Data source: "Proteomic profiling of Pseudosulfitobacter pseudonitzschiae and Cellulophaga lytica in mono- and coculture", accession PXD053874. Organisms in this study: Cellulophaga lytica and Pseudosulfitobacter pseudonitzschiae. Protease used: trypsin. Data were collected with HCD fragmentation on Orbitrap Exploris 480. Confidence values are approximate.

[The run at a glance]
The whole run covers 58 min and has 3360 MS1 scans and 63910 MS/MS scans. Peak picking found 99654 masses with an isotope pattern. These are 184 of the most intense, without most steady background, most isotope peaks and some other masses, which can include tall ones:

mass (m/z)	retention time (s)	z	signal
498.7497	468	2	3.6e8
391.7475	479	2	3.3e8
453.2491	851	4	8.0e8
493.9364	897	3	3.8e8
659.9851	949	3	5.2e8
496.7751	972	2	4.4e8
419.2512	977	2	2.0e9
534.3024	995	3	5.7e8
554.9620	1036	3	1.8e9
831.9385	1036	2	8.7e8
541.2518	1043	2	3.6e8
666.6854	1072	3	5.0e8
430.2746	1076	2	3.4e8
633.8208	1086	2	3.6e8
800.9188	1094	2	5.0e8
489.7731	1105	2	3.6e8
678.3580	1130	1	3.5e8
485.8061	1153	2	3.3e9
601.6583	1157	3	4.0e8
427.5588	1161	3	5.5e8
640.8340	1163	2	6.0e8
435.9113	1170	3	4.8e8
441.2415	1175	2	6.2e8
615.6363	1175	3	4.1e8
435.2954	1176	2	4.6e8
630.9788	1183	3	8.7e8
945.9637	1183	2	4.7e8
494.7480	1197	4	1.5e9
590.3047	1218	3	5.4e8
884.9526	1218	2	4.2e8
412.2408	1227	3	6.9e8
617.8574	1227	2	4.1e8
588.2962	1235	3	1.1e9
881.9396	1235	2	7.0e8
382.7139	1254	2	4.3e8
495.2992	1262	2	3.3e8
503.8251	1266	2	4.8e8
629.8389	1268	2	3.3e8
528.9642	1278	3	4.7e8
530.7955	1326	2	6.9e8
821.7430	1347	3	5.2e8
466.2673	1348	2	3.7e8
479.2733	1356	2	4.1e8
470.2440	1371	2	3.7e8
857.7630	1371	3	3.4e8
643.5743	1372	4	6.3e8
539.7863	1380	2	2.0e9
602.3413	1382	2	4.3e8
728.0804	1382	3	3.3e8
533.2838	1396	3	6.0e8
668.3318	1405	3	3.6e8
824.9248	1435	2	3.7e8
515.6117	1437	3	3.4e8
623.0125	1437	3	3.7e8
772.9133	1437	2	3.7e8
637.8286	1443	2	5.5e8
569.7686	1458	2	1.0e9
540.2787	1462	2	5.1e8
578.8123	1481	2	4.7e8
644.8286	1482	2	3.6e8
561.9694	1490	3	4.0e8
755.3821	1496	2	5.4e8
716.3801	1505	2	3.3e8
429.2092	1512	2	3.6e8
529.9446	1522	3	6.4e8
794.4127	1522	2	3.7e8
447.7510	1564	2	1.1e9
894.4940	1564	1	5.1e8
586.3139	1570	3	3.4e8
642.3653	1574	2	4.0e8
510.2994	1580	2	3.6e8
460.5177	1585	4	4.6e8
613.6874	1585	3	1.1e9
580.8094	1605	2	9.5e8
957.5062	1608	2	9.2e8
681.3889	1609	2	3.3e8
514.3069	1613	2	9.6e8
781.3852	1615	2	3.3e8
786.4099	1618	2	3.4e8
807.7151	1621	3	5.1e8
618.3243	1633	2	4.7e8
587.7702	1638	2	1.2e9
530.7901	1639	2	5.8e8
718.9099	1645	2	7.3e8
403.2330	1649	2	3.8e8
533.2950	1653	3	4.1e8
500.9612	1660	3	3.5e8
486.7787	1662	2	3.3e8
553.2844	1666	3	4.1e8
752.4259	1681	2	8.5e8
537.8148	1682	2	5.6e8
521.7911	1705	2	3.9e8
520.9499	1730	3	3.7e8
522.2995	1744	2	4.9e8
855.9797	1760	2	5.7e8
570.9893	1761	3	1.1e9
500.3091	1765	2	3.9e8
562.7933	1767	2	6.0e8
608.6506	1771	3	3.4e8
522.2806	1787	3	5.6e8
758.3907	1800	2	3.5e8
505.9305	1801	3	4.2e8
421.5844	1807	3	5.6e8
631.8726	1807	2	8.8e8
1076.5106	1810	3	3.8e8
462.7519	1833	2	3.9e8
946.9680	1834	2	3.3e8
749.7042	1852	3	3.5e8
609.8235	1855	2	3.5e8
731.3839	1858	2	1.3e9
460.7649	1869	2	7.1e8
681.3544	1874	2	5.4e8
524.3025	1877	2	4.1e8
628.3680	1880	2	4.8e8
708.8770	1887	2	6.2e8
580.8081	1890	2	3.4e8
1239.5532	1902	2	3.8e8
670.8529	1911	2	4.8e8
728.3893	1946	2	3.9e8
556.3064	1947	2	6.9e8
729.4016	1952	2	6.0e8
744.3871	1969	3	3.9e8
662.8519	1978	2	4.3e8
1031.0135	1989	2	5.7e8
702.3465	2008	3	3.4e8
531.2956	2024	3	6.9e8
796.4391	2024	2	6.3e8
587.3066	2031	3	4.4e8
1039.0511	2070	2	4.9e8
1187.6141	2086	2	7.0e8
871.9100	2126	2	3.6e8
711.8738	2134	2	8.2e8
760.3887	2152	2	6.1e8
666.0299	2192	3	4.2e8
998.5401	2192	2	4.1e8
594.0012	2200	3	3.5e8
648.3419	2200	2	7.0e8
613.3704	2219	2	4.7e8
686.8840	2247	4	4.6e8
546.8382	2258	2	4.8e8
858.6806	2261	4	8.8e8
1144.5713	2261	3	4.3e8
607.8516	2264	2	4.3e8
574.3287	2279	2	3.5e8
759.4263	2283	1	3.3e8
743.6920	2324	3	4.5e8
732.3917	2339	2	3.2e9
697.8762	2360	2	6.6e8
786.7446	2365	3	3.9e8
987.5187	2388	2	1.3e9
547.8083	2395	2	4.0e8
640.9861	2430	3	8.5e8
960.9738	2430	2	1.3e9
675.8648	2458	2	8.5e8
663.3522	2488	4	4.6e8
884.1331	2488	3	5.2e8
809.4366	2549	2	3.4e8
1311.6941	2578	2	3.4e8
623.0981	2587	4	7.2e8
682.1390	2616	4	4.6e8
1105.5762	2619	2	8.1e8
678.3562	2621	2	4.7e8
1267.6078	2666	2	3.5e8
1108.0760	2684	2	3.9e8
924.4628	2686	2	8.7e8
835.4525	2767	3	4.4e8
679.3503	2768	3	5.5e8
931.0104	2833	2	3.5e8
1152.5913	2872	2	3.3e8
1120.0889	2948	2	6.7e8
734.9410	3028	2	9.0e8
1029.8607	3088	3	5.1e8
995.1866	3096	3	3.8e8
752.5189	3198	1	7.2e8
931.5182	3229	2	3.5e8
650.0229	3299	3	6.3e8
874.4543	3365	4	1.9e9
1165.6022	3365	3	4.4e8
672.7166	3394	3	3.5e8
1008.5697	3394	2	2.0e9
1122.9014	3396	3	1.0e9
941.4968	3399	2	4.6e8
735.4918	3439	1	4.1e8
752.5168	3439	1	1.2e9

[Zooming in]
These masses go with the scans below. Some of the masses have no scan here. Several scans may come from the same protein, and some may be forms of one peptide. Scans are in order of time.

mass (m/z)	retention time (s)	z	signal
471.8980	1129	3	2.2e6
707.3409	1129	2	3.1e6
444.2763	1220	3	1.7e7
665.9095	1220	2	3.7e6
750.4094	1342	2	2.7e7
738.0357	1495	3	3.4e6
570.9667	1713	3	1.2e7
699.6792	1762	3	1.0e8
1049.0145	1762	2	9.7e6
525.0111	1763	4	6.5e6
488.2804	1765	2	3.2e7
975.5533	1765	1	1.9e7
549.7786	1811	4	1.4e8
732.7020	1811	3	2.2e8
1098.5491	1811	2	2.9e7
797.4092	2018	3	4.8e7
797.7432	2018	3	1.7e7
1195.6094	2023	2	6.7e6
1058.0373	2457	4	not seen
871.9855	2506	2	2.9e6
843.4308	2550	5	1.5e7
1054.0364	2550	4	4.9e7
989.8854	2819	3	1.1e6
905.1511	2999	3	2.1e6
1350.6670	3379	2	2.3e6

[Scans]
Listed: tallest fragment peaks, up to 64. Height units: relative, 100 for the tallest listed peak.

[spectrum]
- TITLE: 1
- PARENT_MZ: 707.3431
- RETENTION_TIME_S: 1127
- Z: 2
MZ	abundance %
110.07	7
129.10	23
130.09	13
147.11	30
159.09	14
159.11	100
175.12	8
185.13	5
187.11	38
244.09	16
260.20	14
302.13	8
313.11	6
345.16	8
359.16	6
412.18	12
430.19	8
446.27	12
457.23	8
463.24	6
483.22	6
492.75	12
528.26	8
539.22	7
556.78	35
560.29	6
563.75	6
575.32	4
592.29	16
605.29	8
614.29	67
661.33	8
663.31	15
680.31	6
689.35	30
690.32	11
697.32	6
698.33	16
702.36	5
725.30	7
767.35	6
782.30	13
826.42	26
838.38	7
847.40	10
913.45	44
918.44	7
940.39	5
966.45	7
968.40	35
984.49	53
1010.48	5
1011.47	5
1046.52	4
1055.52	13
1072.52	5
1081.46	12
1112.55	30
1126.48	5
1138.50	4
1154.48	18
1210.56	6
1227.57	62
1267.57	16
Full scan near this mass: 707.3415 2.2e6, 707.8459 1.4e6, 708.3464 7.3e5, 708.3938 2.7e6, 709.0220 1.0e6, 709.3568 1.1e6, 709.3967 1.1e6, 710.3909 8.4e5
Top candidate: SVDGAASHNEWIK (almost certain, 99%)
Source protein: Peroxidase (Celly_1157, F0RFN7)
Interpreted peaks:
159.11 → a(2)
614.29 → y(11)^2
1227.57 → y(11)
984.49 → y(8)
913.45 → y(7)
187.11 → b(2)
968.40 → b(10)
556.78 → y(10)^2
689.35 → y(5)
1112.55 → y(10)
147.11 → y(1)
826.42 → y(6)
129.10 → y(1)-18
1154.48 → b(11)
244.09 → int NE
1267.57 → b(12)
698.33 → prec-18^2
260.20 → y(2)
159.09 → immonium W
130.09 → y(1)-17
1055.52 → y(9)
492.75 → y(8)^2
446.27 → y(3)
412.18 → b(5)-18
605.29 → y(11)-18^2
457.23 → y(7)^2
528.26 → y(9)^2
302.13 → b(3)
430.19 → b(5)
110.07 → immonium H
359.16 → b(4)
483.22 → b(6)-18
1210.56 → y(11)-17
575.32 → y(4)

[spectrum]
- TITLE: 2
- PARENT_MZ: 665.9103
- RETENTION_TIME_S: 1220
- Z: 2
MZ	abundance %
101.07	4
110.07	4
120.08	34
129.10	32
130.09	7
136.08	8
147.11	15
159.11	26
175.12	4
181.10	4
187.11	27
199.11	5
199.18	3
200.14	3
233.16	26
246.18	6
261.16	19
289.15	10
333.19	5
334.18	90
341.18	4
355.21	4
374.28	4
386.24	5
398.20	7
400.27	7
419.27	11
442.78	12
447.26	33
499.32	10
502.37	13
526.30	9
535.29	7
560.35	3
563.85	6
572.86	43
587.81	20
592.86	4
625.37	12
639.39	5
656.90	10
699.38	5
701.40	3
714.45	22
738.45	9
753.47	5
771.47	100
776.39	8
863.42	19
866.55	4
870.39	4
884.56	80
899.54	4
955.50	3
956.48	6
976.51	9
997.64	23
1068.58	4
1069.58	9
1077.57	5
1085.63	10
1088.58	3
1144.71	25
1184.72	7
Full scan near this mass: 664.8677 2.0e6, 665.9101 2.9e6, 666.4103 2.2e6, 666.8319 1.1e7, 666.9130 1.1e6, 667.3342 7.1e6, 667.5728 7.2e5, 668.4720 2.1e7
Top candidate: SVFIIGPDKKVK (almost certain, 99%)
Source protein: Peroxidase (Celly_1157, F0RFN7)
Interpreted peaks:
771.47 → y(7)
334.18 → b(3)
884.56 → y(8)
572.86 → y(10)^2
120.08 → immonium F
447.26 → b(4)
129.10 → y(1)-18
187.11 → b(2)
159.11 → a(2)
233.16 → int FI-28
1144.71 → y(10)
997.64 → y(9)
714.45 → y(6)
261.16 → int FI
147.11 → y(1)
502.37 → y(4)
442.78 → y(8)^2
419.27 → a(4)
499.32 → y(9)^2
656.90 → prec-18^2
1085.63 → b(10)
1184.72 → b(11)
398.20 → int GPDK
130.09 → y(1)-17
246.18 → y(2)
563.85 → y(10)-18^2
753.47 → y(7)-18
386.24 → y(7)^2
592.86 → b(11)^2
341.18 → int PDK
866.55 → y(8)-18
374.28 → y(3)
560.35 → b(5)

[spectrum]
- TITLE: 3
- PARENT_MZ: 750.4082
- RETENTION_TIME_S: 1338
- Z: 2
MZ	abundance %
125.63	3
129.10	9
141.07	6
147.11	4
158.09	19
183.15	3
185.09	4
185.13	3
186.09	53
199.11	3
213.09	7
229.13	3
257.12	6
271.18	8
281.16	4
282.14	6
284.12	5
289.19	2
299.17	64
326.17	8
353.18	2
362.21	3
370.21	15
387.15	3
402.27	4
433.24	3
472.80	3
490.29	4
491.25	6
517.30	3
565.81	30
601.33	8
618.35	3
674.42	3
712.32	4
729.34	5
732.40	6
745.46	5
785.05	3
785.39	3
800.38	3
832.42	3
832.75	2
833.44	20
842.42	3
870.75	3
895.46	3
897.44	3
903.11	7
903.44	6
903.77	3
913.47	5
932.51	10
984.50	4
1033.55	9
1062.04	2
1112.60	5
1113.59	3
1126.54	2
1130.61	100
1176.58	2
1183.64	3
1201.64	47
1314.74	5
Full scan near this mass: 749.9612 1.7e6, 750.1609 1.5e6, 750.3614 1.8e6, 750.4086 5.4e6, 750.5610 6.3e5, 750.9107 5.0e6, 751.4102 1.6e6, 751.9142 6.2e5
Top candidate: unknown

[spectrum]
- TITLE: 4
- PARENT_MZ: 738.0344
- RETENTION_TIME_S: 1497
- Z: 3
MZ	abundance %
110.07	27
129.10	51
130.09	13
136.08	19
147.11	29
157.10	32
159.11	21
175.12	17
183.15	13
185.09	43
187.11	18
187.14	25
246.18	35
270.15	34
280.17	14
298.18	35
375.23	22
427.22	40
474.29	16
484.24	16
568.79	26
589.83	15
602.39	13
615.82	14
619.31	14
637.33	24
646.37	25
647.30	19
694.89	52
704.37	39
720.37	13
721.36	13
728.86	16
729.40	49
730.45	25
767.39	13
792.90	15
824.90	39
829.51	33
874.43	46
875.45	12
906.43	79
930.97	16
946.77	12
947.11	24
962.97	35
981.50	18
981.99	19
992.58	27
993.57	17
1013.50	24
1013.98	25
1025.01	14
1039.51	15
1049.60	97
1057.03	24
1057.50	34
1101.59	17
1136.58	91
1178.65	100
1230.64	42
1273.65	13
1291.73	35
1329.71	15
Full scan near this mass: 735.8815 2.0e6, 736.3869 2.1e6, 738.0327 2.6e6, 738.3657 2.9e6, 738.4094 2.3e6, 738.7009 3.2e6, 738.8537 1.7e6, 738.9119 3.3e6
Top candidate: VSTLYDM(ox)IHPNADNHLTVR (almost certain, 99%)
Source protein: Peroxidase (Celly_1157, F0RFN7)
Interpreted peaks:
1136.58 → y(10)
906.43 → y(15)^2
874.43 → y(15)-64^2
824.90 → y(14)^2
962.97 → y(16)^2
270.15 → b(3)-18
110.07 → immonium H
568.79 → y(10)^2
1013.50 → y(17)^2
637.33 → y(11)^2
159.11 → a(2)
136.08 → immonium Y
981.50 → y(17)-64^2
187.11 → b(2)
175.12 → y(1)
930.97 → y(16)-64^2
792.90 → y(14)-64^2
1273.65 → y(11)
767.39 → y(13)^2
875.45 → b(8)-64

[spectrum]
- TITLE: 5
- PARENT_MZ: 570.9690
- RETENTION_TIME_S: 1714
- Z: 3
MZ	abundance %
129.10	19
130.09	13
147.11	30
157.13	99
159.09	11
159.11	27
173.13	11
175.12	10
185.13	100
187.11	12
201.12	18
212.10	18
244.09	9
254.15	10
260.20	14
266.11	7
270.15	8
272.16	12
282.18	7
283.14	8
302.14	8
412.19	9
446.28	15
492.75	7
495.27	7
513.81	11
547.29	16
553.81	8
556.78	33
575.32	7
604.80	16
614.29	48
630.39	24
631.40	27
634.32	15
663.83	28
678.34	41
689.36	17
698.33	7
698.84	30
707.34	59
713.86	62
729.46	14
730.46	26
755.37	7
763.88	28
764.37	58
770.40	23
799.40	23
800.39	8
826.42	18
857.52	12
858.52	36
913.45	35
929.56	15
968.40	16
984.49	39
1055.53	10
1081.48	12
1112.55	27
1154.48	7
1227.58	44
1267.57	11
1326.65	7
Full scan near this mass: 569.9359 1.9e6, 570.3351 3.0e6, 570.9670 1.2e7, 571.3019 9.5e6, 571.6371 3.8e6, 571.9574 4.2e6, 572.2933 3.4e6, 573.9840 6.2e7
Against scan 1, this peptide measures about 297.21 Da heavier. The peaks in common include that scan's y(7), y(8), y(8)^2, y(9), y(10), y(10)^2, y(11) and y(11)^2.
Top candidate: IALSVDGAASHNEWIK (almost certain, 99%)
Source protein: Peroxidase (Celly_1157, F0RFN7)
Interpreted peaks:
185.13 → b(2)
157.13 → a(2)
707.34 → y(13)^2
614.29 → y(11)^2
1227.58 → y(11)
984.49 → y(8)
913.45 → y(7)
556.78 → y(10)^2
147.11 → y(1)
763.88 → y(14)^2
663.83 → y(12)^2
159.11 → int SV-28
1112.55 → y(10)
799.40 → y(15)^2
129.10 → y(1)-18
826.42 → y(6)
201.12 → int LS
689.36 → y(5)
446.28 → y(3)
260.20 → y(2)
130.09 → y(1)-17
272.16 → int ALS
187.11 → int SV
159.09 → immonium W
173.13 → int LS-28
254.15 → int ALS-18
1055.53 → y(9)
244.09 → int NE
302.14 → int SVD
492.75 → y(8)^2
1326.65 → y(12)
755.37 → y(14)-17^2
575.32 → y(4)
698.33 → y(13)-18^2

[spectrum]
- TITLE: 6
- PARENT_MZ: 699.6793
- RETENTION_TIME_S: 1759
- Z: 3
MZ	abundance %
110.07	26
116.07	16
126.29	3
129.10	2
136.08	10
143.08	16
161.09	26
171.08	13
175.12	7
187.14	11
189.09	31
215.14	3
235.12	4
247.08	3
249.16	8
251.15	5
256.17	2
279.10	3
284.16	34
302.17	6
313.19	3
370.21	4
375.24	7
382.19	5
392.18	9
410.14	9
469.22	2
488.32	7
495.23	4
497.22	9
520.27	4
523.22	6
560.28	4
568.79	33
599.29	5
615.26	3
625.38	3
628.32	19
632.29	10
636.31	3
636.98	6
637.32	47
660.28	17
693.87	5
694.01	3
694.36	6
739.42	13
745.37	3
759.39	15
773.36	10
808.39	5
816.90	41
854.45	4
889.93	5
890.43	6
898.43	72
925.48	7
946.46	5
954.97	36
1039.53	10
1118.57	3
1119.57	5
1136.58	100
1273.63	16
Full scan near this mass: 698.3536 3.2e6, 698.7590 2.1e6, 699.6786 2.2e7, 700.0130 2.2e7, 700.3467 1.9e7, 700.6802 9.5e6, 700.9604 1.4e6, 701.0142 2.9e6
Compared with scan 4, this peptide measures about 115.07 Da lighter. Recurring here: scan 4's y(1), y(10), y(10)^2, y(11) and y(11)^2.
Top candidate: STLYDMIHPNADNHLTVR (almost certain, 99%)
Source protein: Peroxidase (Celly_1157, F0RFN7)
Interpreted peaks:
1136.58 → y(10)
898.43 → y(15)^2
637.32 → y(11)^2
816.90 → y(14)^2
954.97 → y(16)^2
284.16 → b(3)-18
568.79 → y(10)^2
189.09 → b(2)
110.07 → immonium H
161.09 → a(2)
628.32 → y(11)-18^2
1273.63 → y(11)
759.39 → y(13)^2
171.08 → b(2)-18
739.42 → y(6)
187.14 → int TL-28
136.08 → immonium Y
1039.53 → y(9)
410.14 → int YDM
497.22 → int DMIH
392.18 → int LYD
175.12 → y(1)
925.48 → y(8)
488.32 → y(4)
375.24 → y(3)
636.98 → y(16)^3
302.17 → b(3)
523.22 → int LYDM
382.19 → int MIH
808.39 → y(14)-17^2
946.46 → y(16)-17^2
693.87 → y(12)^2
599.29 → y(15)^3
251.15 → int IH
520.27 → y(9)^2
235.12 → int HP
854.45 → y(7)
370.21 → y(6)^2
560.28 → y(10)-17^2
625.38 → y(5)
279.10 → int YD
215.14 → int TL
1118.57 → y(10)-18
247.08 → int DM
313.19 → y(5)^2

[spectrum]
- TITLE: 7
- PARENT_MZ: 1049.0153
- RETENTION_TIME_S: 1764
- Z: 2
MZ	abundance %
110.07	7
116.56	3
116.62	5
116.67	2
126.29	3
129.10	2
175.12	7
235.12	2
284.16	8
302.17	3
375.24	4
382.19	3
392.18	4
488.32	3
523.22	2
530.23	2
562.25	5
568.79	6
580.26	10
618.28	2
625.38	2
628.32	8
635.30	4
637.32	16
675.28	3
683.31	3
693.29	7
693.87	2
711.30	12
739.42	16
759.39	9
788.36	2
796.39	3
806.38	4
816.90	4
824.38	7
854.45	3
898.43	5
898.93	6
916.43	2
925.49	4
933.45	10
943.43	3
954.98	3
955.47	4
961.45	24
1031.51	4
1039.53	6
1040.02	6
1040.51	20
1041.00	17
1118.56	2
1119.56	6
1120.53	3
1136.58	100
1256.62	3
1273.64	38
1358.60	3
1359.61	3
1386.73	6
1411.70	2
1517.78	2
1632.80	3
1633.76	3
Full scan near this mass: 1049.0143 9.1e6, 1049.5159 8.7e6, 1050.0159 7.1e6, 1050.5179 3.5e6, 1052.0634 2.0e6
Same neutral mass as scan 6, at another charge and at about the same time. The peaks in common include that scan's y(10)^2, y(11), y(11)^2, y(12)^2, y(13)^2, y(14)^2, y(15)^2 and y(16)^2.
Top candidate: STLYDMIHPNADNHLTVR (almost certain, 99%)
Source protein: Peroxidase (Celly_1157, F0RFN7)
Interpreted peaks:
1136.58 → y(10)
1273.64 → y(11)
961.45 → b(8)
1040.51 → prec-17^2
637.32 → y(11)^2
739.42 → y(6)
711.30 → b(6)
580.26 → b(5)
933.45 → a(8)
759.39 → y(13)^2
628.32 → y(11)-18^2
284.16 → b(3)-18
824.38 → b(7)
693.29 → b(6)-18
175.12 → y(1)
110.07 → immonium H
568.79 → y(10)^2
898.93 → y(15)^2 M+1
1119.56 → y(10)-17
1386.73 → y(12)
1039.53 → y(9)
898.43 → y(15)^2
562.25 → b(5)-18
375.24 → y(3)
955.47 → y(16)^2 M+1
816.90 → y(14)^2
392.18 → int LYD
806.38 → b(7)-18
925.49 → y(8)
302.17 → b(3)
1256.62 → y(11)-17
943.43 → b(8)-18
1632.80 → y(14)
488.32 → y(4)
796.39 → a(7)
1358.60 → b(12)
382.19 → int MIH
954.98 → y(16)^2
854.45 → y(7)
683.31 → a(6)
693.87 → y(12)^2
523.22 → int LYDM
625.38 → y(5)
235.12 → int HP
1118.56 → y(10)-18
1517.78 → y(13)

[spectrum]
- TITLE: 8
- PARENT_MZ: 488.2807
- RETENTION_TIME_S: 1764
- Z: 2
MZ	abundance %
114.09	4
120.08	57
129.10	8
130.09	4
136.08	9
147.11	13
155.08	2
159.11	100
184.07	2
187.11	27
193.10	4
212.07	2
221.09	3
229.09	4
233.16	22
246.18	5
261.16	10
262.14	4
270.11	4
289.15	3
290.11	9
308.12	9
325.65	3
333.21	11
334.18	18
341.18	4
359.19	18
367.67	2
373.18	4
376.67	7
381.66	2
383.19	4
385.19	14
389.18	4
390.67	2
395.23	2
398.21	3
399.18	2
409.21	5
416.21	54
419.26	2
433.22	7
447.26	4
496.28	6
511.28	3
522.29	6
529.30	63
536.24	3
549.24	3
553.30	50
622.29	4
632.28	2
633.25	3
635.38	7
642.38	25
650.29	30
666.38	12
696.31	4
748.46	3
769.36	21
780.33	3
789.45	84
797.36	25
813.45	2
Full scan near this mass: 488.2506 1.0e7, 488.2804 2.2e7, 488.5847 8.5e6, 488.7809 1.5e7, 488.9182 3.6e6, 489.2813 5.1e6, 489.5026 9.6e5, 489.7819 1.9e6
Compared with scan 2, this peptide measures about 355.26 Da lighter. The peaks in common include that scan's b(2), b(3), b(4) and y(1). Moved by the same mass: that scan's y(6) to 359.19 (y(3) here), y(7) to 416.21 (y(4) here), y(8) to 529.30 (y(5) here), y(9) to 642.38 (y(6) here), y(10) to 789.45 (y(7) here).
Top candidate: SVFIIGPDK (almost certain, 99%)
Source protein: Peroxidase (Celly_1157, F0RFN7)
Interpreted peaks:
159.11 → a(2)
789.45 → y(7)
529.30 → y(5)
120.08 → immonium F
416.21 → y(4)
187.11 → b(2)
642.38 → y(6)
233.16 → int FI-28
359.19 → y(3)
334.18 → b(3)
147.11 → y(1)
261.16 → int FI
129.10 → y(1)-18
270.11 → int GPD
130.09 → y(1)-17
447.26 → b(4)
383.19 → int IGPD
262.14 → y(2)
341.18 → y(3)-18
398.21 → y(4)-18
511.28 → y(5)-18
419.26 → a(4)
155.08 → int GP
399.18 → y(4)-17
395.23 → y(7)^2
Probable co-eluting peptide: TDRYNFLGYSVK, charge 3, m/z 488.25; its peaks: y(2) 246.18, y(3) 333.21, b(3) 373.18, y(4) 496.28, b(4) 536.24, y(5) 553.30, b(5) 650.29, y(6) 666.38, b(6) 797.36, y(7) 813.45

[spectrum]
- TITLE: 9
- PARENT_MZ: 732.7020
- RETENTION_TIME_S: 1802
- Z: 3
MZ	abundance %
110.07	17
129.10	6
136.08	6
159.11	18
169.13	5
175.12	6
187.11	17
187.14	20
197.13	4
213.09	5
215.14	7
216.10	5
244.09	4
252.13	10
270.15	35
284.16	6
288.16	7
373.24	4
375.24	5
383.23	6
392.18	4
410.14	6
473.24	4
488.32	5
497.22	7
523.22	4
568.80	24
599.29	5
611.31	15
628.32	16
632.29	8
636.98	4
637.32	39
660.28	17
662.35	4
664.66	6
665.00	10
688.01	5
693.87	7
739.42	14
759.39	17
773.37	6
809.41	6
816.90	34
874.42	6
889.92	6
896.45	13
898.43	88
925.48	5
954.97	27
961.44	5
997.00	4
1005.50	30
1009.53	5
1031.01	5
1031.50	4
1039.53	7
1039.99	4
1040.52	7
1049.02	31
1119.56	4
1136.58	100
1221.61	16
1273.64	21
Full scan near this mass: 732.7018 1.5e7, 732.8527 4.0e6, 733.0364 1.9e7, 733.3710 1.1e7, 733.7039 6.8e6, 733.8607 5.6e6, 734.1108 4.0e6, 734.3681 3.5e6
Compared with scan 4, the neutral mass is about 16.00 Da lighter. Recurring here: that scan's b(2), y(1), y(10), y(10)^2, y(11) and y(11)^2. Shifted by that mass, divided by the ion's charge: scan 4's y(13)^2 to 759.39, y(14)^2 to 816.90, y(15)^2 to 898.43, y(16)^2 to 954.97, y(17)^2 to 1005.50.
Top candidate: VSTLYDMIHPNADNHLTVR (almost certain, 99%)
Source protein: Peroxidase (Celly_1157, F0RFN7)
Interpreted peaks:
1136.58 → y(10)
898.43 → y(15)^2
637.32 → y(11)^2
270.15 → b(3)-18
816.90 → y(14)^2
1049.02 → y(18)^2
1005.50 → y(17)^2
954.97 → y(16)^2
568.80 → y(10)^2
1273.64 → y(11)
187.14 → int TL-28
159.11 → a(2)
187.11 → b(2)
110.07 → immonium H
759.39 → y(13)^2
628.32 → y(11)-18^2
739.42 → y(6)
215.14 → int TL
288.16 → b(3)
497.22 → int DMIH
1039.53 → y(9)
693.87 → y(12)^2
410.14 → int YDM
889.92 → y(15)-17^2
175.12 → y(1)
383.23 → b(4)-18
136.08 → immonium Y
375.24 → y(3)
925.48 → y(8)
488.32 → y(4)
1119.56 → y(10)-17
523.22 → int LYDM
197.13 → int TL-18
636.98 → y(16)^3
392.18 → int LYD
Probable co-eluting peptide: NEPDISFVESATR, charge 2, m/z 732.85; its peaks: b(2) 244.09, y(6) 662.35, y(7) 809.41, y(8) 896.45, y(9) 1009.53, y(11) 1221.61

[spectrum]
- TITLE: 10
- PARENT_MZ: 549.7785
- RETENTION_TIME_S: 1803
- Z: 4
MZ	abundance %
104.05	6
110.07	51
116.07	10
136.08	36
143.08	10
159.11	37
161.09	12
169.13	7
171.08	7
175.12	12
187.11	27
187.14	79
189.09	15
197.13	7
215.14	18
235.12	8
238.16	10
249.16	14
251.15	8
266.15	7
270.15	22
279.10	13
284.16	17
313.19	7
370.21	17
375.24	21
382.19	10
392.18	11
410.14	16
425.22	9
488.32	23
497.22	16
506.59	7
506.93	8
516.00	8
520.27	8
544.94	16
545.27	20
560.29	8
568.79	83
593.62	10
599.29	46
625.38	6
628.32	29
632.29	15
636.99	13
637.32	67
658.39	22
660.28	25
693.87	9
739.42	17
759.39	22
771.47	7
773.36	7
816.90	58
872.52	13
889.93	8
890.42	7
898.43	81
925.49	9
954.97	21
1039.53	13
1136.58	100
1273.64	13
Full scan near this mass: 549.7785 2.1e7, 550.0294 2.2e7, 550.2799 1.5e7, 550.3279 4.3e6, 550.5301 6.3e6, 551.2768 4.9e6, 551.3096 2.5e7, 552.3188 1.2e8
The same neutral mass as scan 9, at another charge and at about the same time. Recurring here: scan 9's y(11), y(11)^2, y(12)^2, y(13)^2, y(14)^2, y(15)^2, y(16)^2 and y(16)^3.
Top candidate: VSTLYDMIHPNADNHLTVR (almost certain, 99%)
Source protein: Peroxidase (Celly_1157, F0RFN7)
Interpreted peaks:
1136.58 → y(10)
568.79 → y(10)^2
898.43 → y(15)^2
187.14 → int TL-28
637.32 → y(11)^2
816.90 → y(14)^2
110.07 → immonium H
599.29 → y(15)^3
159.11 → a(2)
136.08 → immonium Y
628.32 → y(11)-18^2
187.11 → b(2)
488.32 → y(4)
759.39 → y(13)^2
270.15 → b(3)-18
954.97 → y(16)^2
375.24 → y(3)
545.27 → prec-18^4
215.14 → int TL
370.21 → y(6)^2
739.42 → y(6)
410.14 → int YDM
544.94 → y(14)^3
497.22 → int DMIH
189.09 → int ST
279.10 → int YD
636.99 → y(16)^3
1273.64 → y(11)
1039.53 → y(9)
161.09 → int ST-28
175.12 → y(1)
392.18 → int LYD
382.19 → int MIH
425.22 → y(11)^3
693.87 → y(12)^2
925.49 → y(8)
560.29 → y(10)-17^2
251.15 → int IH
520.27 → y(9)^2
506.93 → y(13)^3 M+1
235.12 → int HP
171.08 → int ST-18
313.19 → y(5)^2
506.59 → y(13)^3
197.13 → int TL-18
625.38 → y(5)
104.05 → immonium M

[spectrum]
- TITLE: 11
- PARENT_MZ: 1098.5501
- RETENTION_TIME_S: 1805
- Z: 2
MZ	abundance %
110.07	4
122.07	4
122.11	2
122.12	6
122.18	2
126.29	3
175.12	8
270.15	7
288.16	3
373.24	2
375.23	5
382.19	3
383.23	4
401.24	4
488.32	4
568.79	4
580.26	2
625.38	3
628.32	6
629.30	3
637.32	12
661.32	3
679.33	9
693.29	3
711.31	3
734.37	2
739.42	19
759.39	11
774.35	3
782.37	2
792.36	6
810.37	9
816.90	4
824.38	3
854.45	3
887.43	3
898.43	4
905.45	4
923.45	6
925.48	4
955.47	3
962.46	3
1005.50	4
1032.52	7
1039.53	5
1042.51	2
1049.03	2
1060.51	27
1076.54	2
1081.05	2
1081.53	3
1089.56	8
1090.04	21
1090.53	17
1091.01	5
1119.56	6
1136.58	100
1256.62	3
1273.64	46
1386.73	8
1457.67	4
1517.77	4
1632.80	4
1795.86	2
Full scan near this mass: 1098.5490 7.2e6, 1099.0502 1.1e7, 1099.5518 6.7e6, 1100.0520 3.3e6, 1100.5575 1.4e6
Same neutral mass as scan 10, at another charge and at about the same time. Recurring here: that scan's y(9), y(10), y(10)^2, y(11), y(11)^2, y(13)^2, y(14)^2 and y(15)^2.
Top candidate: VSTLYDMIHPNADNHLTVR (almost certain, 99%)
Source protein: Peroxidase (Celly_1157, F0RFN7)
Interpreted peaks:
1136.58 → y(10)
1273.64 → y(11)
1060.51 → b(9)
1090.04 → prec-17^2
739.42 → y(6)
637.32 → y(11)^2
759.39 → y(13)^2
810.37 → b(7)
679.33 → b(6)
1386.73 → y(12)
175.12 → y(1)
1032.52 → a(9)
270.15 → b(3)-18
923.45 → b(8)
792.36 → b(7)-18
1119.56 → y(10)-17
628.32 → y(11)-18^2
375.23 → y(3)
1039.53 → y(9)
1005.50 → y(17)^2
568.79 → y(10)^2
898.43 → y(15)^2
1457.67 → b(13)
1632.80 → y(14)
925.48 → y(8)
1517.77 → y(13)
816.90 → y(14)^2
401.24 → b(4)
488.32 → y(4)
905.45 → b(8)-18
110.07 → immonium H
383.23 → b(4)-18
854.45 → y(7)
625.38 → y(5)
1256.62 → y(11)-17
661.32 → b(6)-18
288.16 → b(3)
382.19 → int MIH
1795.86 → y(15)
373.24 → a(4)
782.37 → a(7)
1042.51 → b(9)-18

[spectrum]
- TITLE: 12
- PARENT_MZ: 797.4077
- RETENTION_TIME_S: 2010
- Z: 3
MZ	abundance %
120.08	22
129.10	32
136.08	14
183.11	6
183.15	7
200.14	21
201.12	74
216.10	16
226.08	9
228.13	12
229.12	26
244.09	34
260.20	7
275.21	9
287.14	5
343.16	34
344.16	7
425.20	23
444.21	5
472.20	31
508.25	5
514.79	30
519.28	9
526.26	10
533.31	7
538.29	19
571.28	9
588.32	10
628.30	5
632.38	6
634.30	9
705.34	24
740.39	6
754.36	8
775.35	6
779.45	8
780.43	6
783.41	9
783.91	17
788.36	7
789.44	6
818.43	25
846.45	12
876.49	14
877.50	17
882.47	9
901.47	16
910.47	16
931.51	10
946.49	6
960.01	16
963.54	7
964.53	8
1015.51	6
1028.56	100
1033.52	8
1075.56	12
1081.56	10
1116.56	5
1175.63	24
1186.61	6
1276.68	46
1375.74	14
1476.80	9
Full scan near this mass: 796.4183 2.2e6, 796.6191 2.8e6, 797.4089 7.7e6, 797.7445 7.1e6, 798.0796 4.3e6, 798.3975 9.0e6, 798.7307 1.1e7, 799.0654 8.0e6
Top candidate: DINEVQNTTVTFPIIADEDKK (almost certain, 99%)
Source protein: Peroxidase (Celly_1157, F0RFN7)
Interpreted peaks:
1028.56 → y(9)
201.12 → a(2)
1276.68 → y(11)
244.09 → int NE
343.16 → b(3)
129.10 → y(1)-18
472.20 → b(4)
514.79 → y(9)^2
229.12 → b(2)
818.43 → y(7)
705.34 → y(6)
1175.63 → y(10)
120.08 → immonium F
200.14 → int IN-28
960.01 → y(17)^2
901.47 → y(16)-18^2
216.10 → int NT
910.47 → y(16)^2
1375.74 → y(12)
846.45 → y(15)^2
228.13 → int IN
1081.56 → y(19)^2
588.32 → y(10)^2
931.51 → y(8)
275.21 → y(2)
1476.80 → y(13)
226.08 → int NE-18
571.28 → b(5)
519.28 → y(4)
344.16 → int QNT
444.21 → a(4)

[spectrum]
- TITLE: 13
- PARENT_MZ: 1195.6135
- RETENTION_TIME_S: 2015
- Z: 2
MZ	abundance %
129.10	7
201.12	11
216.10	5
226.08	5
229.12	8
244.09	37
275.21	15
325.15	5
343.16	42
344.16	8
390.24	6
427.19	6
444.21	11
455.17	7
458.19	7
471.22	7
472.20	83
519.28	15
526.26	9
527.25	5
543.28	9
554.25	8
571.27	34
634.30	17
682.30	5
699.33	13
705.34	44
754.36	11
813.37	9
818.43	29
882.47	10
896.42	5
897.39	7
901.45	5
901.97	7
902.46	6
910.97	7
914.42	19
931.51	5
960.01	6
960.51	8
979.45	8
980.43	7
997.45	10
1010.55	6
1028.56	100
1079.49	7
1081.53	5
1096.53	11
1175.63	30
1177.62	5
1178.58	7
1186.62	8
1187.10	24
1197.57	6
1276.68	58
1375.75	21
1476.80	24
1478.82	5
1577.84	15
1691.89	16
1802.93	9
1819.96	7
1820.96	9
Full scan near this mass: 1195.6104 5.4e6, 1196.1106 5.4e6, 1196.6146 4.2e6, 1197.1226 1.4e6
Same neutral mass as scan 12, in a different charge state and at about the same time. Shared peaks include scan 12's y(7), y(8), y(9), y(10), y(11), y(12), y(13) and y(17)^2.
Top candidate: DINEVQNTTVTFPIIADEDKK (almost certain, 99%)
Source protein: Peroxidase (Celly_1157, F0RFN7)
Interpreted peaks:
1028.56 → y(9)
472.20 → b(4)
1276.68 → y(11)
705.34 → y(6)
343.16 → b(3)
244.09 → int NE
571.27 → b(5)
1175.63 → y(10)
818.43 → y(7)
1476.80 → y(13)
1187.10 → prec-17^2
1375.75 → y(12)
914.42 → b(8)
634.30 → y(5)
1691.89 → y(15)
519.28 → y(4)
275.21 → y(2)
1577.84 → y(14)
699.33 → b(6)
444.21 → a(4)
201.12 → a(2)
1096.53 → b(10)-18
997.45 → b(9)-18
1820.96 → y(16) M+1
1802.93 → y(16)-17
813.37 → b(7)
543.28 → a(5)
344.16 → int QNT
229.12 → b(2)
960.51 → y(17)^2 M+1
554.25 → b(5)-17
1819.96 → y(16)
897.39 → b(8)-17
129.10 → y(1)-18
455.17 → b(4)-17
471.22 → int NEVQ
960.01 → y(17)^2
1197.57 → b(11)-18
390.24 → y(3)
1010.55 → y(9)-18
226.08 → int NE-18
325.15 → b(3)-18
896.42 → b(8)-18
931.51 → y(8)
682.30 → b(6)-17
216.10 → int NT

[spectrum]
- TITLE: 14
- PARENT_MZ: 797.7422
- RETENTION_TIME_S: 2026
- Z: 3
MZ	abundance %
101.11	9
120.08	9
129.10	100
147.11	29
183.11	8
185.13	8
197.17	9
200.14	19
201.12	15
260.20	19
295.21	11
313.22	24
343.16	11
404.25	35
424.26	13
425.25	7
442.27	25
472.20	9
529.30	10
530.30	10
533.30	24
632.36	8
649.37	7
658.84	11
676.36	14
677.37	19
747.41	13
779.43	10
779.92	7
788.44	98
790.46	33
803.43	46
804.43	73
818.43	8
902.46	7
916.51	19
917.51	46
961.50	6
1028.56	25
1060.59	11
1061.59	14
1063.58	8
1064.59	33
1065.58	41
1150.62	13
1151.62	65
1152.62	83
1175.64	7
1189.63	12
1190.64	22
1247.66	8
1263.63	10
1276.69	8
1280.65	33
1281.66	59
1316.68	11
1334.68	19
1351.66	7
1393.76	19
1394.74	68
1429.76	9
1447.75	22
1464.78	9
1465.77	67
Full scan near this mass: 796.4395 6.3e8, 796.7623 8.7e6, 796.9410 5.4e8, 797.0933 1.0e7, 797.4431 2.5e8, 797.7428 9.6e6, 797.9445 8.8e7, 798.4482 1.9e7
Top candidate: DINEVQNTTVTFPIIADEDKK at M+1 (more likely than not, 80%); else DINEVQN(deam)TTVTFPIIADEDKK (less likely, 5%)
Source protein: Peroxidase (Celly_1157, F0RFN7)
Interpreted peaks, taking the likeliest candidate:
129.10 → y(1)-18
147.11 → y(1)
1028.56 → y(9)
201.12 → a(2)
343.16 → b(3)
472.20 → b(4)
120.08 → immonium F
101.11 → immonium K
1276.69 → y(11)
818.43 → y(7)
1175.64 → y(10)

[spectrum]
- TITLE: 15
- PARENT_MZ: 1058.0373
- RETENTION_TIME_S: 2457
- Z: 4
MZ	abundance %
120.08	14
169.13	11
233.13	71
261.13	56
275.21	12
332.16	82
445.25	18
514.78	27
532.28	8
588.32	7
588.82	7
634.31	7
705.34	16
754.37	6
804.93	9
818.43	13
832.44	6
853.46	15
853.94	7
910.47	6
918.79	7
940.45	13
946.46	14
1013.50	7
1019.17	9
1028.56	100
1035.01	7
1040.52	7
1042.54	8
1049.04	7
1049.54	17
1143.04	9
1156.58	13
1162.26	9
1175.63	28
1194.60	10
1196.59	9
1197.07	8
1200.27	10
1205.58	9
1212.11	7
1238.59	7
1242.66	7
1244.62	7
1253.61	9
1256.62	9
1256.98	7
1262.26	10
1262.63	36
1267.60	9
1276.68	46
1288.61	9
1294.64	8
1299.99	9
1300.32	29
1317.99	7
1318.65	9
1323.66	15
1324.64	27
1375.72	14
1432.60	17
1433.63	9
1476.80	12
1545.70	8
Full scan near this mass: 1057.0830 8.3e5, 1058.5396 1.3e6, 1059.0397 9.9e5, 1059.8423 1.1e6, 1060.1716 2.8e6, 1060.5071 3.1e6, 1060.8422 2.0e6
Relative to scan 13, this peptide measures about 1838.91 Da heavier. Recurring here: scan 13's y(5), y(6), y(7), y(9), y(10), y(11), y(12) and y(13).
Top candidate: M(ox)IALSVDGAASHNEWIKDINEVQNTTVTFPIIADEDKK (highly likely, 90%)
Source protein: Peroxidase (Celly_1157, F0RFN7)
Interpreted peaks:
1028.56 → y(9)
332.16 → b(3)
233.13 → a(2)
261.13 → b(2)
1276.68 → y(11)
1300.32 → y(35)^3 M+1
1175.63 → y(10)
514.78 → y(9)^2
445.25 → b(4)
705.34 → y(6)
1323.66 → y(36)^3
1375.72 → y(12)
120.08 → immonium F
818.43 → y(7)
1476.80 → y(13)
275.21 → y(2)
1200.27 → y(32)^3
1299.99 → y(35)^3
1205.58 → b(22)^2
1196.59 → b(22)-18^2
532.28 → b(5)
1197.07 → b(22)-17^2
588.82 → y(10)^2 M+1
588.32 → y(10)^2
634.31 → y(5)
910.47 → y(16)^2

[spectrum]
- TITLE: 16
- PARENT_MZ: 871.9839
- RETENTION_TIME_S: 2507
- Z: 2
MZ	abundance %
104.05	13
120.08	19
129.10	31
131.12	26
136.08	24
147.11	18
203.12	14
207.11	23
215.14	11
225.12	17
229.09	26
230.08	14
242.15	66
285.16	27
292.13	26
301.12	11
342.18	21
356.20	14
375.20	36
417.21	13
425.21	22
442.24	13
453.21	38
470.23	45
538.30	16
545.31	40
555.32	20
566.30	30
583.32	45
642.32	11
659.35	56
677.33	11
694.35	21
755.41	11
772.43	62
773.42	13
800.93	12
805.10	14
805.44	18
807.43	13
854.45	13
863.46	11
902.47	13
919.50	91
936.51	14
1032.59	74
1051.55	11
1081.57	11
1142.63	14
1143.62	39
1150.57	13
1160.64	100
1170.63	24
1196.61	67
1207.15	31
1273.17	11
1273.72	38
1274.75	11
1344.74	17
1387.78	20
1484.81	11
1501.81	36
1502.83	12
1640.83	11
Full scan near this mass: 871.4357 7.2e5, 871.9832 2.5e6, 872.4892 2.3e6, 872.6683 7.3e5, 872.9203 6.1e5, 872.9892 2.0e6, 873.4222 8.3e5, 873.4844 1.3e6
Top candidate: LQNNIQLFLNGLNNK (almost certain, 99%)
Source protein: Aminotransferase class I and II (Celly_2499, F0RI35)
Interpreted peaks:
1160.64 → y(10)
919.50 → y(8)
1032.59 → y(9)
242.15 → b(2)
772.43 → y(7)
659.35 → y(6)
583.32 → b(5)
470.23 → b(4)
545.31 → y(5)
1143.62 → y(10)-17
453.21 → b(4)-17
1273.72 → y(11)
375.20 → y(3)
1501.81 → y(13)
129.10 → y(1)-18
566.30 → b(5)-17
285.16 → int LNG
229.09 → int NN
694.35 → b(6)-17
342.18 → int NNI
555.32 → a(5)
1387.78 → y(12)
120.08 → immonium F
147.11 → y(1)
225.12 → b(2)-17
356.20 → b(3)
807.43 → b(7)-17
902.47 → y(8)-17
442.24 → a(4)
863.46 → prec-17^2
642.32 → y(6)-17
755.41 → y(7)-17

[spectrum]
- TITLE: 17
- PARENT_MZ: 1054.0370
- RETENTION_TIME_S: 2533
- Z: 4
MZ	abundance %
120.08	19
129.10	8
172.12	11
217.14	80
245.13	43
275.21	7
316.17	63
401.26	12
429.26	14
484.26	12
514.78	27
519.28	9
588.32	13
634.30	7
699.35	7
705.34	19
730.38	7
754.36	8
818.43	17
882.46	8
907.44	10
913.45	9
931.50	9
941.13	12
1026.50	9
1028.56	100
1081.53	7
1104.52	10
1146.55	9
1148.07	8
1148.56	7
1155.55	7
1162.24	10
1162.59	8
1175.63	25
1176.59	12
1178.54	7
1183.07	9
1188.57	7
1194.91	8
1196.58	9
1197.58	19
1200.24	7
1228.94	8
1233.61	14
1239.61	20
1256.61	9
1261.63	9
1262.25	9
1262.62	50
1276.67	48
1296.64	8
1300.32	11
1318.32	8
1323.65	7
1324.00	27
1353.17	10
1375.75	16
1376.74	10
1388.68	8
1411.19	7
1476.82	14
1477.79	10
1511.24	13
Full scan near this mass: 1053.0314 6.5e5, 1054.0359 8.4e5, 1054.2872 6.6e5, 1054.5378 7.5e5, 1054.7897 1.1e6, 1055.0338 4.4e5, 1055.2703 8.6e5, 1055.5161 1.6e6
Compared with scan 15, the neutral mass is about 16.00 Da lighter. Recurring here: that scan's y(9)^2, y(10), y(10)^2, y(11), y(12), y(13), y(32)^3 and y(36)^3. Shifted by that mass, divided by the ion's charge: scan 15's b(2) to 245.13, b(3) to 316.17, b(4) to 429.26, b(22)^2 to 1197.58.
Top candidate: MIALSVDGAASHNEWIKDINEVQNTTVTFPIIADEDKK (almost certain, 99%)
Source protein: Peroxidase (Celly_1157, F0RFN7)
Interpreted peaks:
1028.56 → y(9)
217.14 → a(2)
316.17 → b(3)
1276.67 → y(11)
245.13 → b(2)
514.78 → y(9)^2
1175.63 → y(10)
705.34 → y(6)
120.08 → immonium F
1197.58 → b(22)^2
818.43 → y(7)
1375.75 → y(12)
429.26 → b(4)
1476.82 → y(13)
1511.24 → b(28)-17^2
588.32 → y(10)^2
401.26 → a(4)
1026.50 → b(19)^2
1261.63 → b(23)^2
931.50 → y(8)
519.28 → y(4)
1148.07 → b(21)^2
129.10 → y(1)-18
1411.19 → b(26)-17^2
275.21 → y(2)
1323.65 → y(36)^3
634.30 → y(5)
1200.24 → y(32)^3
730.38 → b(7)
1188.57 → b(22)-18^2

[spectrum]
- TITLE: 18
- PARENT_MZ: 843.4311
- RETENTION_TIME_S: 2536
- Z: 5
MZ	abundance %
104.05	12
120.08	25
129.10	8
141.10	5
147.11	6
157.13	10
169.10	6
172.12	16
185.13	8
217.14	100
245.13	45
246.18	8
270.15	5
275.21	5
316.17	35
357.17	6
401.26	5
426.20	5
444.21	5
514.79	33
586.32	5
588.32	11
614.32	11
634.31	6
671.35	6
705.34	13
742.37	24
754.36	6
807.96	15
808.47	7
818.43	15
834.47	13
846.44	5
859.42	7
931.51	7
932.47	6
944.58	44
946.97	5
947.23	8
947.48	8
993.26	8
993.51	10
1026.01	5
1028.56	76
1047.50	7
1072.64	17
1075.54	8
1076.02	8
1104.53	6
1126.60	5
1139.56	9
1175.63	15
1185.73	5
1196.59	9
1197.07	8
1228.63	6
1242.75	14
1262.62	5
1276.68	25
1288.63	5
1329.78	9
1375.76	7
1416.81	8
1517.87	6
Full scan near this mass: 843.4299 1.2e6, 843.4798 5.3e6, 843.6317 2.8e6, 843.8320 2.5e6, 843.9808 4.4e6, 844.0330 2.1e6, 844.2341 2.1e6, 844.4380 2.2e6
The same neutral mass as scan 17, in a different charge state and at about the same time. The peaks in common include scan 17's y(7), y(8), y(9), y(9)^2, y(10), y(10)^2, y(11) and y(12).
Top candidate: MIALSVDGAASHNEWIKDINEVQNTTVTFPIIADEDKK (highly likely, 90%)
Source protein: Peroxidase (Celly_1157, F0RFN7)
Interpreted peaks:
217.14 → a(2)
1028.56 → y(9)
245.13 → b(2)
316.17 → b(3)
514.79 → y(9)^2
1276.68 → y(11)
120.08 → immonium F
818.43 → y(7)
1175.63 → y(10)
705.34 → y(6)
104.05 → immonium M
588.32 → y(10)^2
157.13 → int IA-28
129.10 → y(1)-18
185.13 → int IA
931.51 → y(8)
1375.76 → y(12)
147.11 → y(1)
634.31 → y(5)
357.17 → int INE
275.21 → y(2)
846.44 → y(15)^2

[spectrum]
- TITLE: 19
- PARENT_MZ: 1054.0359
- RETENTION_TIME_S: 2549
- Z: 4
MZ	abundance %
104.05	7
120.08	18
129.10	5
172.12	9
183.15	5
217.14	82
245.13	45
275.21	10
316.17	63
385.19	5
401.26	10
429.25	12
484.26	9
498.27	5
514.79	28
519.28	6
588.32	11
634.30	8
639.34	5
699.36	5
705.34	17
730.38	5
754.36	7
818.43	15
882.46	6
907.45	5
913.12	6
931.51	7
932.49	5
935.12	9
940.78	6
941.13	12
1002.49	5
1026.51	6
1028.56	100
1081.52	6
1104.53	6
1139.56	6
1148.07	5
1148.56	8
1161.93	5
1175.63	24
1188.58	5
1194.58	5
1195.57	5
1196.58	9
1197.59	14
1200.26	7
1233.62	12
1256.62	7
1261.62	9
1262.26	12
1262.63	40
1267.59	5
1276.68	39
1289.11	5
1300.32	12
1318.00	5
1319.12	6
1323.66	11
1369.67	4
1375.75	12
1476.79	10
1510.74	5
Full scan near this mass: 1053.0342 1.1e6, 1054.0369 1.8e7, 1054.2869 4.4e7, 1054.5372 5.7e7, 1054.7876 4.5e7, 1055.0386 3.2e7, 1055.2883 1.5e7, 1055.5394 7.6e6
The same precursor as scan 17 and at about the same time. Recurring here: that scan's y(9)^2, y(10), y(10)^2, y(11), y(12), y(13), y(32)^3 and y(36)^3.
Top candidate: MIALSVDGAASHNEWIKDINEVQNTTVTFPIIADEDKK (almost certain, 99%)
Source protein: Peroxidase (Celly_1157, F0RFN7)
Interpreted peaks:
1028.56 → y(9)
217.14 → a(2)
316.17 → b(3)
245.13 → b(2)
1276.68 → y(11)
514.79 → y(9)^2
1175.63 → y(10)
120.08 → immonium F
705.34 → y(6)
818.43 → y(7)
1197.59 → b(22)^2
429.25 → b(4)
1375.75 → y(12)
1323.66 → y(36)^3
588.32 → y(10)^2
275.21 → y(2)
401.26 → a(4)
1476.79 → y(13)
1261.62 → b(23)^2
1148.56 → b(21)^2 M+1
634.30 → y(5)
931.51 → y(8)
104.05 → immonium M
1200.26 → y(32)^3
519.28 → y(4)
1026.51 → b(19)^2
913.12 → b(25)^3
1188.58 → b(22)-18^2
730.38 → b(7)
1510.74 → b(28)-18^2
129.10 → y(1)-18
498.27 → b(5)-18
1148.07 → b(21)^2

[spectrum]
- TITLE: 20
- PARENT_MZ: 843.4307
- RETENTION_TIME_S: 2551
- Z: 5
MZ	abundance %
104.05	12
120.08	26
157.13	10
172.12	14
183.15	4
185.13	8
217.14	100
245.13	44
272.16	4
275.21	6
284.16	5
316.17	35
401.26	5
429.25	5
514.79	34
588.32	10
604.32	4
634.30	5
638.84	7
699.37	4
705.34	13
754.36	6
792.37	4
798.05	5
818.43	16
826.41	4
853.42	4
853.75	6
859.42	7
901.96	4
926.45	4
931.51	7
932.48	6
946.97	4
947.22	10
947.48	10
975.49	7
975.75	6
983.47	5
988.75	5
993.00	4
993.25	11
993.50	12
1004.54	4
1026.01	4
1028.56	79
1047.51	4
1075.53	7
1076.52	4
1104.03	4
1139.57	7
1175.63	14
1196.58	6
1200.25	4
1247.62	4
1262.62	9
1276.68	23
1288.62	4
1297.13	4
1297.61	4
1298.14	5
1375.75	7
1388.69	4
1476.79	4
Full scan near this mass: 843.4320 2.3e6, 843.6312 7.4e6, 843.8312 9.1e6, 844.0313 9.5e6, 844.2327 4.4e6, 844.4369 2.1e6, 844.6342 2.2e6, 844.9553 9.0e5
The same neutral mass as scan 17, in a different charge state and at about the same time. Recurring here: scan 17's y(9), y(9)^2, y(10), y(10)^2, y(11), y(12), y(13) and y(32)^3.
Top candidate: MIALSVDGAASHNEWIKDINEVQNTTVTFPIIADEDKK (highly likely, 90%)
Source protein: Peroxidase (Celly_1157, F0RFN7)
Interpreted peaks:
217.14 → a(2)
1028.56 → y(9)
245.13 → b(2)
316.17 → b(3)
514.79 → y(9)^2
120.08 → immonium F
1276.68 → y(11)
818.43 → y(7)
1175.63 → y(10)
705.34 → y(6)
104.05 → immonium M
588.32 → y(10)^2
157.13 → int IA-28
185.13 → int IA
931.51 → y(8)
1375.75 → y(12)
638.84 → y(11)^2
275.21 → y(2)
634.30 → y(5)
429.25 → b(4)
401.26 → a(4)
1476.79 → y(13)
272.16 → int ALS
1200.25 → y(32)^3
901.96 → y(16)-17^2

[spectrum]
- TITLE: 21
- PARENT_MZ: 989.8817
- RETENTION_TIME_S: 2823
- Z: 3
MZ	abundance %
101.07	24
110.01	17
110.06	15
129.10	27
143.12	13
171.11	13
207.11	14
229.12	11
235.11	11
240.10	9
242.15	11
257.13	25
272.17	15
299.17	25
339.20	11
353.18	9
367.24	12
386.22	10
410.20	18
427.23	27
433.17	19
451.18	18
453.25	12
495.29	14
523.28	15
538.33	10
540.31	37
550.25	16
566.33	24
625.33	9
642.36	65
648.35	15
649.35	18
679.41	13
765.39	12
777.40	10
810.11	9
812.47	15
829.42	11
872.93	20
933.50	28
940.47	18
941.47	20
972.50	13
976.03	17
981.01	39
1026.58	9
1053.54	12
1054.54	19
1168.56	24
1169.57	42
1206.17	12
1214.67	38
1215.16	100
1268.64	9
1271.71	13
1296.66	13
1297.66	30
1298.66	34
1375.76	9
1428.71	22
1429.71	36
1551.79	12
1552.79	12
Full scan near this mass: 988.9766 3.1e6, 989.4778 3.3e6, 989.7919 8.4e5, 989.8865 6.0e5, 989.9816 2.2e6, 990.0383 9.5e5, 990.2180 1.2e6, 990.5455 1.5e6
Top candidate: GLQQLPLQNIIVVADDSHTLGLPLNNGK (highly likely, 90%)
Source protein: Aminotransferase class I and II (Celly_2499, F0RI35)
Interpreted peaks:
1215.16 → y(23)^2 M+1
642.36 → y(6)
1214.67 → y(23)^2
540.31 → b(5)
129.10 → y(1)-18
427.23 → b(4)
299.17 → b(3)
101.07 → immonium Q
566.33 → int PLQNI
410.20 → b(4)-17
812.47 → y(8)
523.28 → b(5)-17
143.12 → a(2)
171.11 → b(2)
679.41 → int PLQNII
1552.79 → y(15) M+1
453.25 → int PLQN
1206.17 → y(23)-17^2
1551.79 → y(15)
339.20 → int QLP
1026.58 → y(10)
625.33 → y(6)-17
Probable co-eluting peptide: SFSEVMKDLYEYVNPR, charge 2, m/z 988.97; its peaks: b(2) 235.11, y(2) 272.17, y(3) 386.22, b(4) 451.18, b(5) 550.25, y(5) 648.35, y(8) 1053.54, y(10) 1296.66

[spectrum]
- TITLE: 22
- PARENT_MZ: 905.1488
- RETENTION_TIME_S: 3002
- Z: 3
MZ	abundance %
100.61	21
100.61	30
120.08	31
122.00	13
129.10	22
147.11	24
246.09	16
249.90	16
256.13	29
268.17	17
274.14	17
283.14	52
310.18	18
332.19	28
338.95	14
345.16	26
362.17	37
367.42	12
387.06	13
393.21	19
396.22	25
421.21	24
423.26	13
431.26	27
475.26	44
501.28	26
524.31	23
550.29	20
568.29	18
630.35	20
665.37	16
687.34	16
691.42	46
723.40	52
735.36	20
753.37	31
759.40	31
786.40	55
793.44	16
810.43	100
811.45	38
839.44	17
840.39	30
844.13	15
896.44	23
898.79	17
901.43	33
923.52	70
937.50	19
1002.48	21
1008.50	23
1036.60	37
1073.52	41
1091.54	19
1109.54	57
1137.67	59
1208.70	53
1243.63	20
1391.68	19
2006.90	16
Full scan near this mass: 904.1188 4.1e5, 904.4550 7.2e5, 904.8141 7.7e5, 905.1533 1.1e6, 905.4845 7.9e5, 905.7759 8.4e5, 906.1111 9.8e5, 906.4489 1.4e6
Top candidate: TTAFFGGASPATPANIATLLSAQTIYK at M+1 (highly likely, 95%)
Source protein: Aminotransferase class I and II (Celly_2499, F0RI35)
Interpreted peaks:
810.43 → y(7)
923.52 → y(8)
1137.67 → y(10)
1109.54 → b(12)
1208.70 → y(11)
283.14 → int PAN
723.40 → y(6)
1036.60 → y(9)
120.08 → immonium F
840.39 → b(9)
256.13 → b(3)-18
396.22 → int PANI
421.21 → b(4)
147.11 → y(1)
524.31 → y(4)
1008.50 → b(11)
129.10 → y(1)-18
735.36 → b(8)-18
1391.68 → b(15)
393.21 → a(4)
310.18 → y(2)
274.14 → b(3)
793.44 → y(15)-18^2
423.26 → y(3)

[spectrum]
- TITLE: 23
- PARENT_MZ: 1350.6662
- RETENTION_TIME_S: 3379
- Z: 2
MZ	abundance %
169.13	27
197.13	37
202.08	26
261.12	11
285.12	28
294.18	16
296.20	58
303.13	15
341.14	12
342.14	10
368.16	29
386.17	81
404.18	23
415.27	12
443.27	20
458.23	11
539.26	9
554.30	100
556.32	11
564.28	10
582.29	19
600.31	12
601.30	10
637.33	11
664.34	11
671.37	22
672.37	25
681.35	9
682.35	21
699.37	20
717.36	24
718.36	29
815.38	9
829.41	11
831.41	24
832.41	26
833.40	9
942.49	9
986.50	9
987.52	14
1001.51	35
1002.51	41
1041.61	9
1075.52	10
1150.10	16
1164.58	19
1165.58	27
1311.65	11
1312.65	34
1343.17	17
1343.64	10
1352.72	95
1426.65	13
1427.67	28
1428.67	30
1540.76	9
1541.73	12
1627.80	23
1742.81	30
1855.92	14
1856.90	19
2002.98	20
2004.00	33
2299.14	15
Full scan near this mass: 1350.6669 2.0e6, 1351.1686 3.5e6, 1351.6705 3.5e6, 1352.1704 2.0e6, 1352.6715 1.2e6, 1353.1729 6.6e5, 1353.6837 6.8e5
Top candidate: SNTTPVVFLDSLDFYGLNYPYFK (almost certain, 99%)
Source protein: Aminotransferase class I and II (Celly_2499, F0RI35)
Interpreted peaks:
554.30 → y(4)
386.17 → b(4)-18
296.20 → int PVV
1002.51 → y(8) M+1
1001.51 → y(8)
285.12 → b(3)-18
1165.58 → y(9) M+1
202.08 → b(2)
717.36 → y(5)
831.41 → y(6)
404.18 → b(4)
671.37 → a(7)
682.35 → b(7)-17
443.27 → int PVVF
699.37 → b(7)
1164.58 → y(9)
582.29 → b(6)-18
294.18 → y(2)
303.13 → b(3)
600.31 → b(6)
829.41 → b(8)-17
1311.65 → y(10)
942.49 → b(9)-17
681.35 → b(7)-18

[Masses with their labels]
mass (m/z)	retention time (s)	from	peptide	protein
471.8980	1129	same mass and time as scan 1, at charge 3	SVDGAASHNEWIK	Peroxidase (F0RFN7)
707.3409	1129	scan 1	SVDGAASHNEWIK	Peroxidase (F0RFN7)
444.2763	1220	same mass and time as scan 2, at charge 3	SVFIIGPDKKVK	Peroxidase (F0RFN7)
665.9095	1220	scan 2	SVFIIGPDKKVK	Peroxidase (F0RFN7)
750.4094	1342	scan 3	unknown	-
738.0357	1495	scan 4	VSTLYDM(ox)IHPNADNHLTVR	Peroxidase (F0RFN7)
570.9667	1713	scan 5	IALSVDGAASHNEWIK	Peroxidase (F0RFN7)
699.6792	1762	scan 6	STLYDMIHPNADNHLTVR	Peroxidase (F0RFN7)
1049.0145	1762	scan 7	STLYDMIHPNADNHLTVR	Peroxidase (F0RFN7)
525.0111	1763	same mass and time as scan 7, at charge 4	STLYDMIHPNADNHLTVR	Peroxidase (F0RFN7)
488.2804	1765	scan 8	SVFIIGPDK	Peroxidase (F0RFN7)
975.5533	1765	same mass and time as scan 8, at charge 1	SVFIIGPDK	Peroxidase (F0RFN7)
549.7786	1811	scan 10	VSTLYDMIHPNADNHLTVR	Peroxidase (F0RFN7)
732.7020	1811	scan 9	VSTLYDMIHPNADNHLTVR	Peroxidase (F0RFN7)
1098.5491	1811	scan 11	VSTLYDMIHPNADNHLTVR	Peroxidase (F0RFN7)
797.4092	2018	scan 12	DINEVQNTTVTFPIIADEDKK	Peroxidase (F0RFN7)
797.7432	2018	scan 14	DINEVQNTTVTFPIIADEDKK at M+1 (uncertain)	Peroxidase (F0RFN7)
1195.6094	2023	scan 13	DINEVQNTTVTFPIIADEDKK	Peroxidase (F0RFN7)
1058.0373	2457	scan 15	M(ox)IALSVDGAASHNEWIKDINEVQNTTVTFPIIADEDKK	Peroxidase (F0RFN7)
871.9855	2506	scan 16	LQNNIQLFLNGLNNK	Aminotransferase class I and II (F0RI35)
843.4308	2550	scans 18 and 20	MIALSVDGAASHNEWIKDINEVQNTTVTFPIIADEDKK	Peroxidase (F0RFN7)
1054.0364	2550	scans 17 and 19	MIALSVDGAASHNEWIKDINEVQNTTVTFPIIADEDKK	Peroxidase (F0RFN7)
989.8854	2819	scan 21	GLQQLPLQNIIVVADDSHTLGLPLNNGK	Aminotransferase class I and II (F0RI35)
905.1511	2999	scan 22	TTAFFGGASPATPANIATLLSAQTIYK at M+1	Aminotransferase class I and II (F0RI35)
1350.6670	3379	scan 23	SNTTPVVFLDSLDFYGLNYPYFK	Aminotransferase class I and II (F0RI35)

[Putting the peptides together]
- Scans 1, 2, 4, 5, 6, 7, 8, 9, 10, 11, 12, 13, 14, 15, 17, 18, 19 and 20: 8 peptides of Peroxidase (Celly_1157, F0RFN7). These scans cover residues 67-135 of its 212 residues.
- Scans 16, 21, 22 and 23: 4 peptides of Aminotransferase class I and II (Celly_2499, F0RI35). These scans cover residues 139-189, 232-258 and 264-278 of its 348 residues.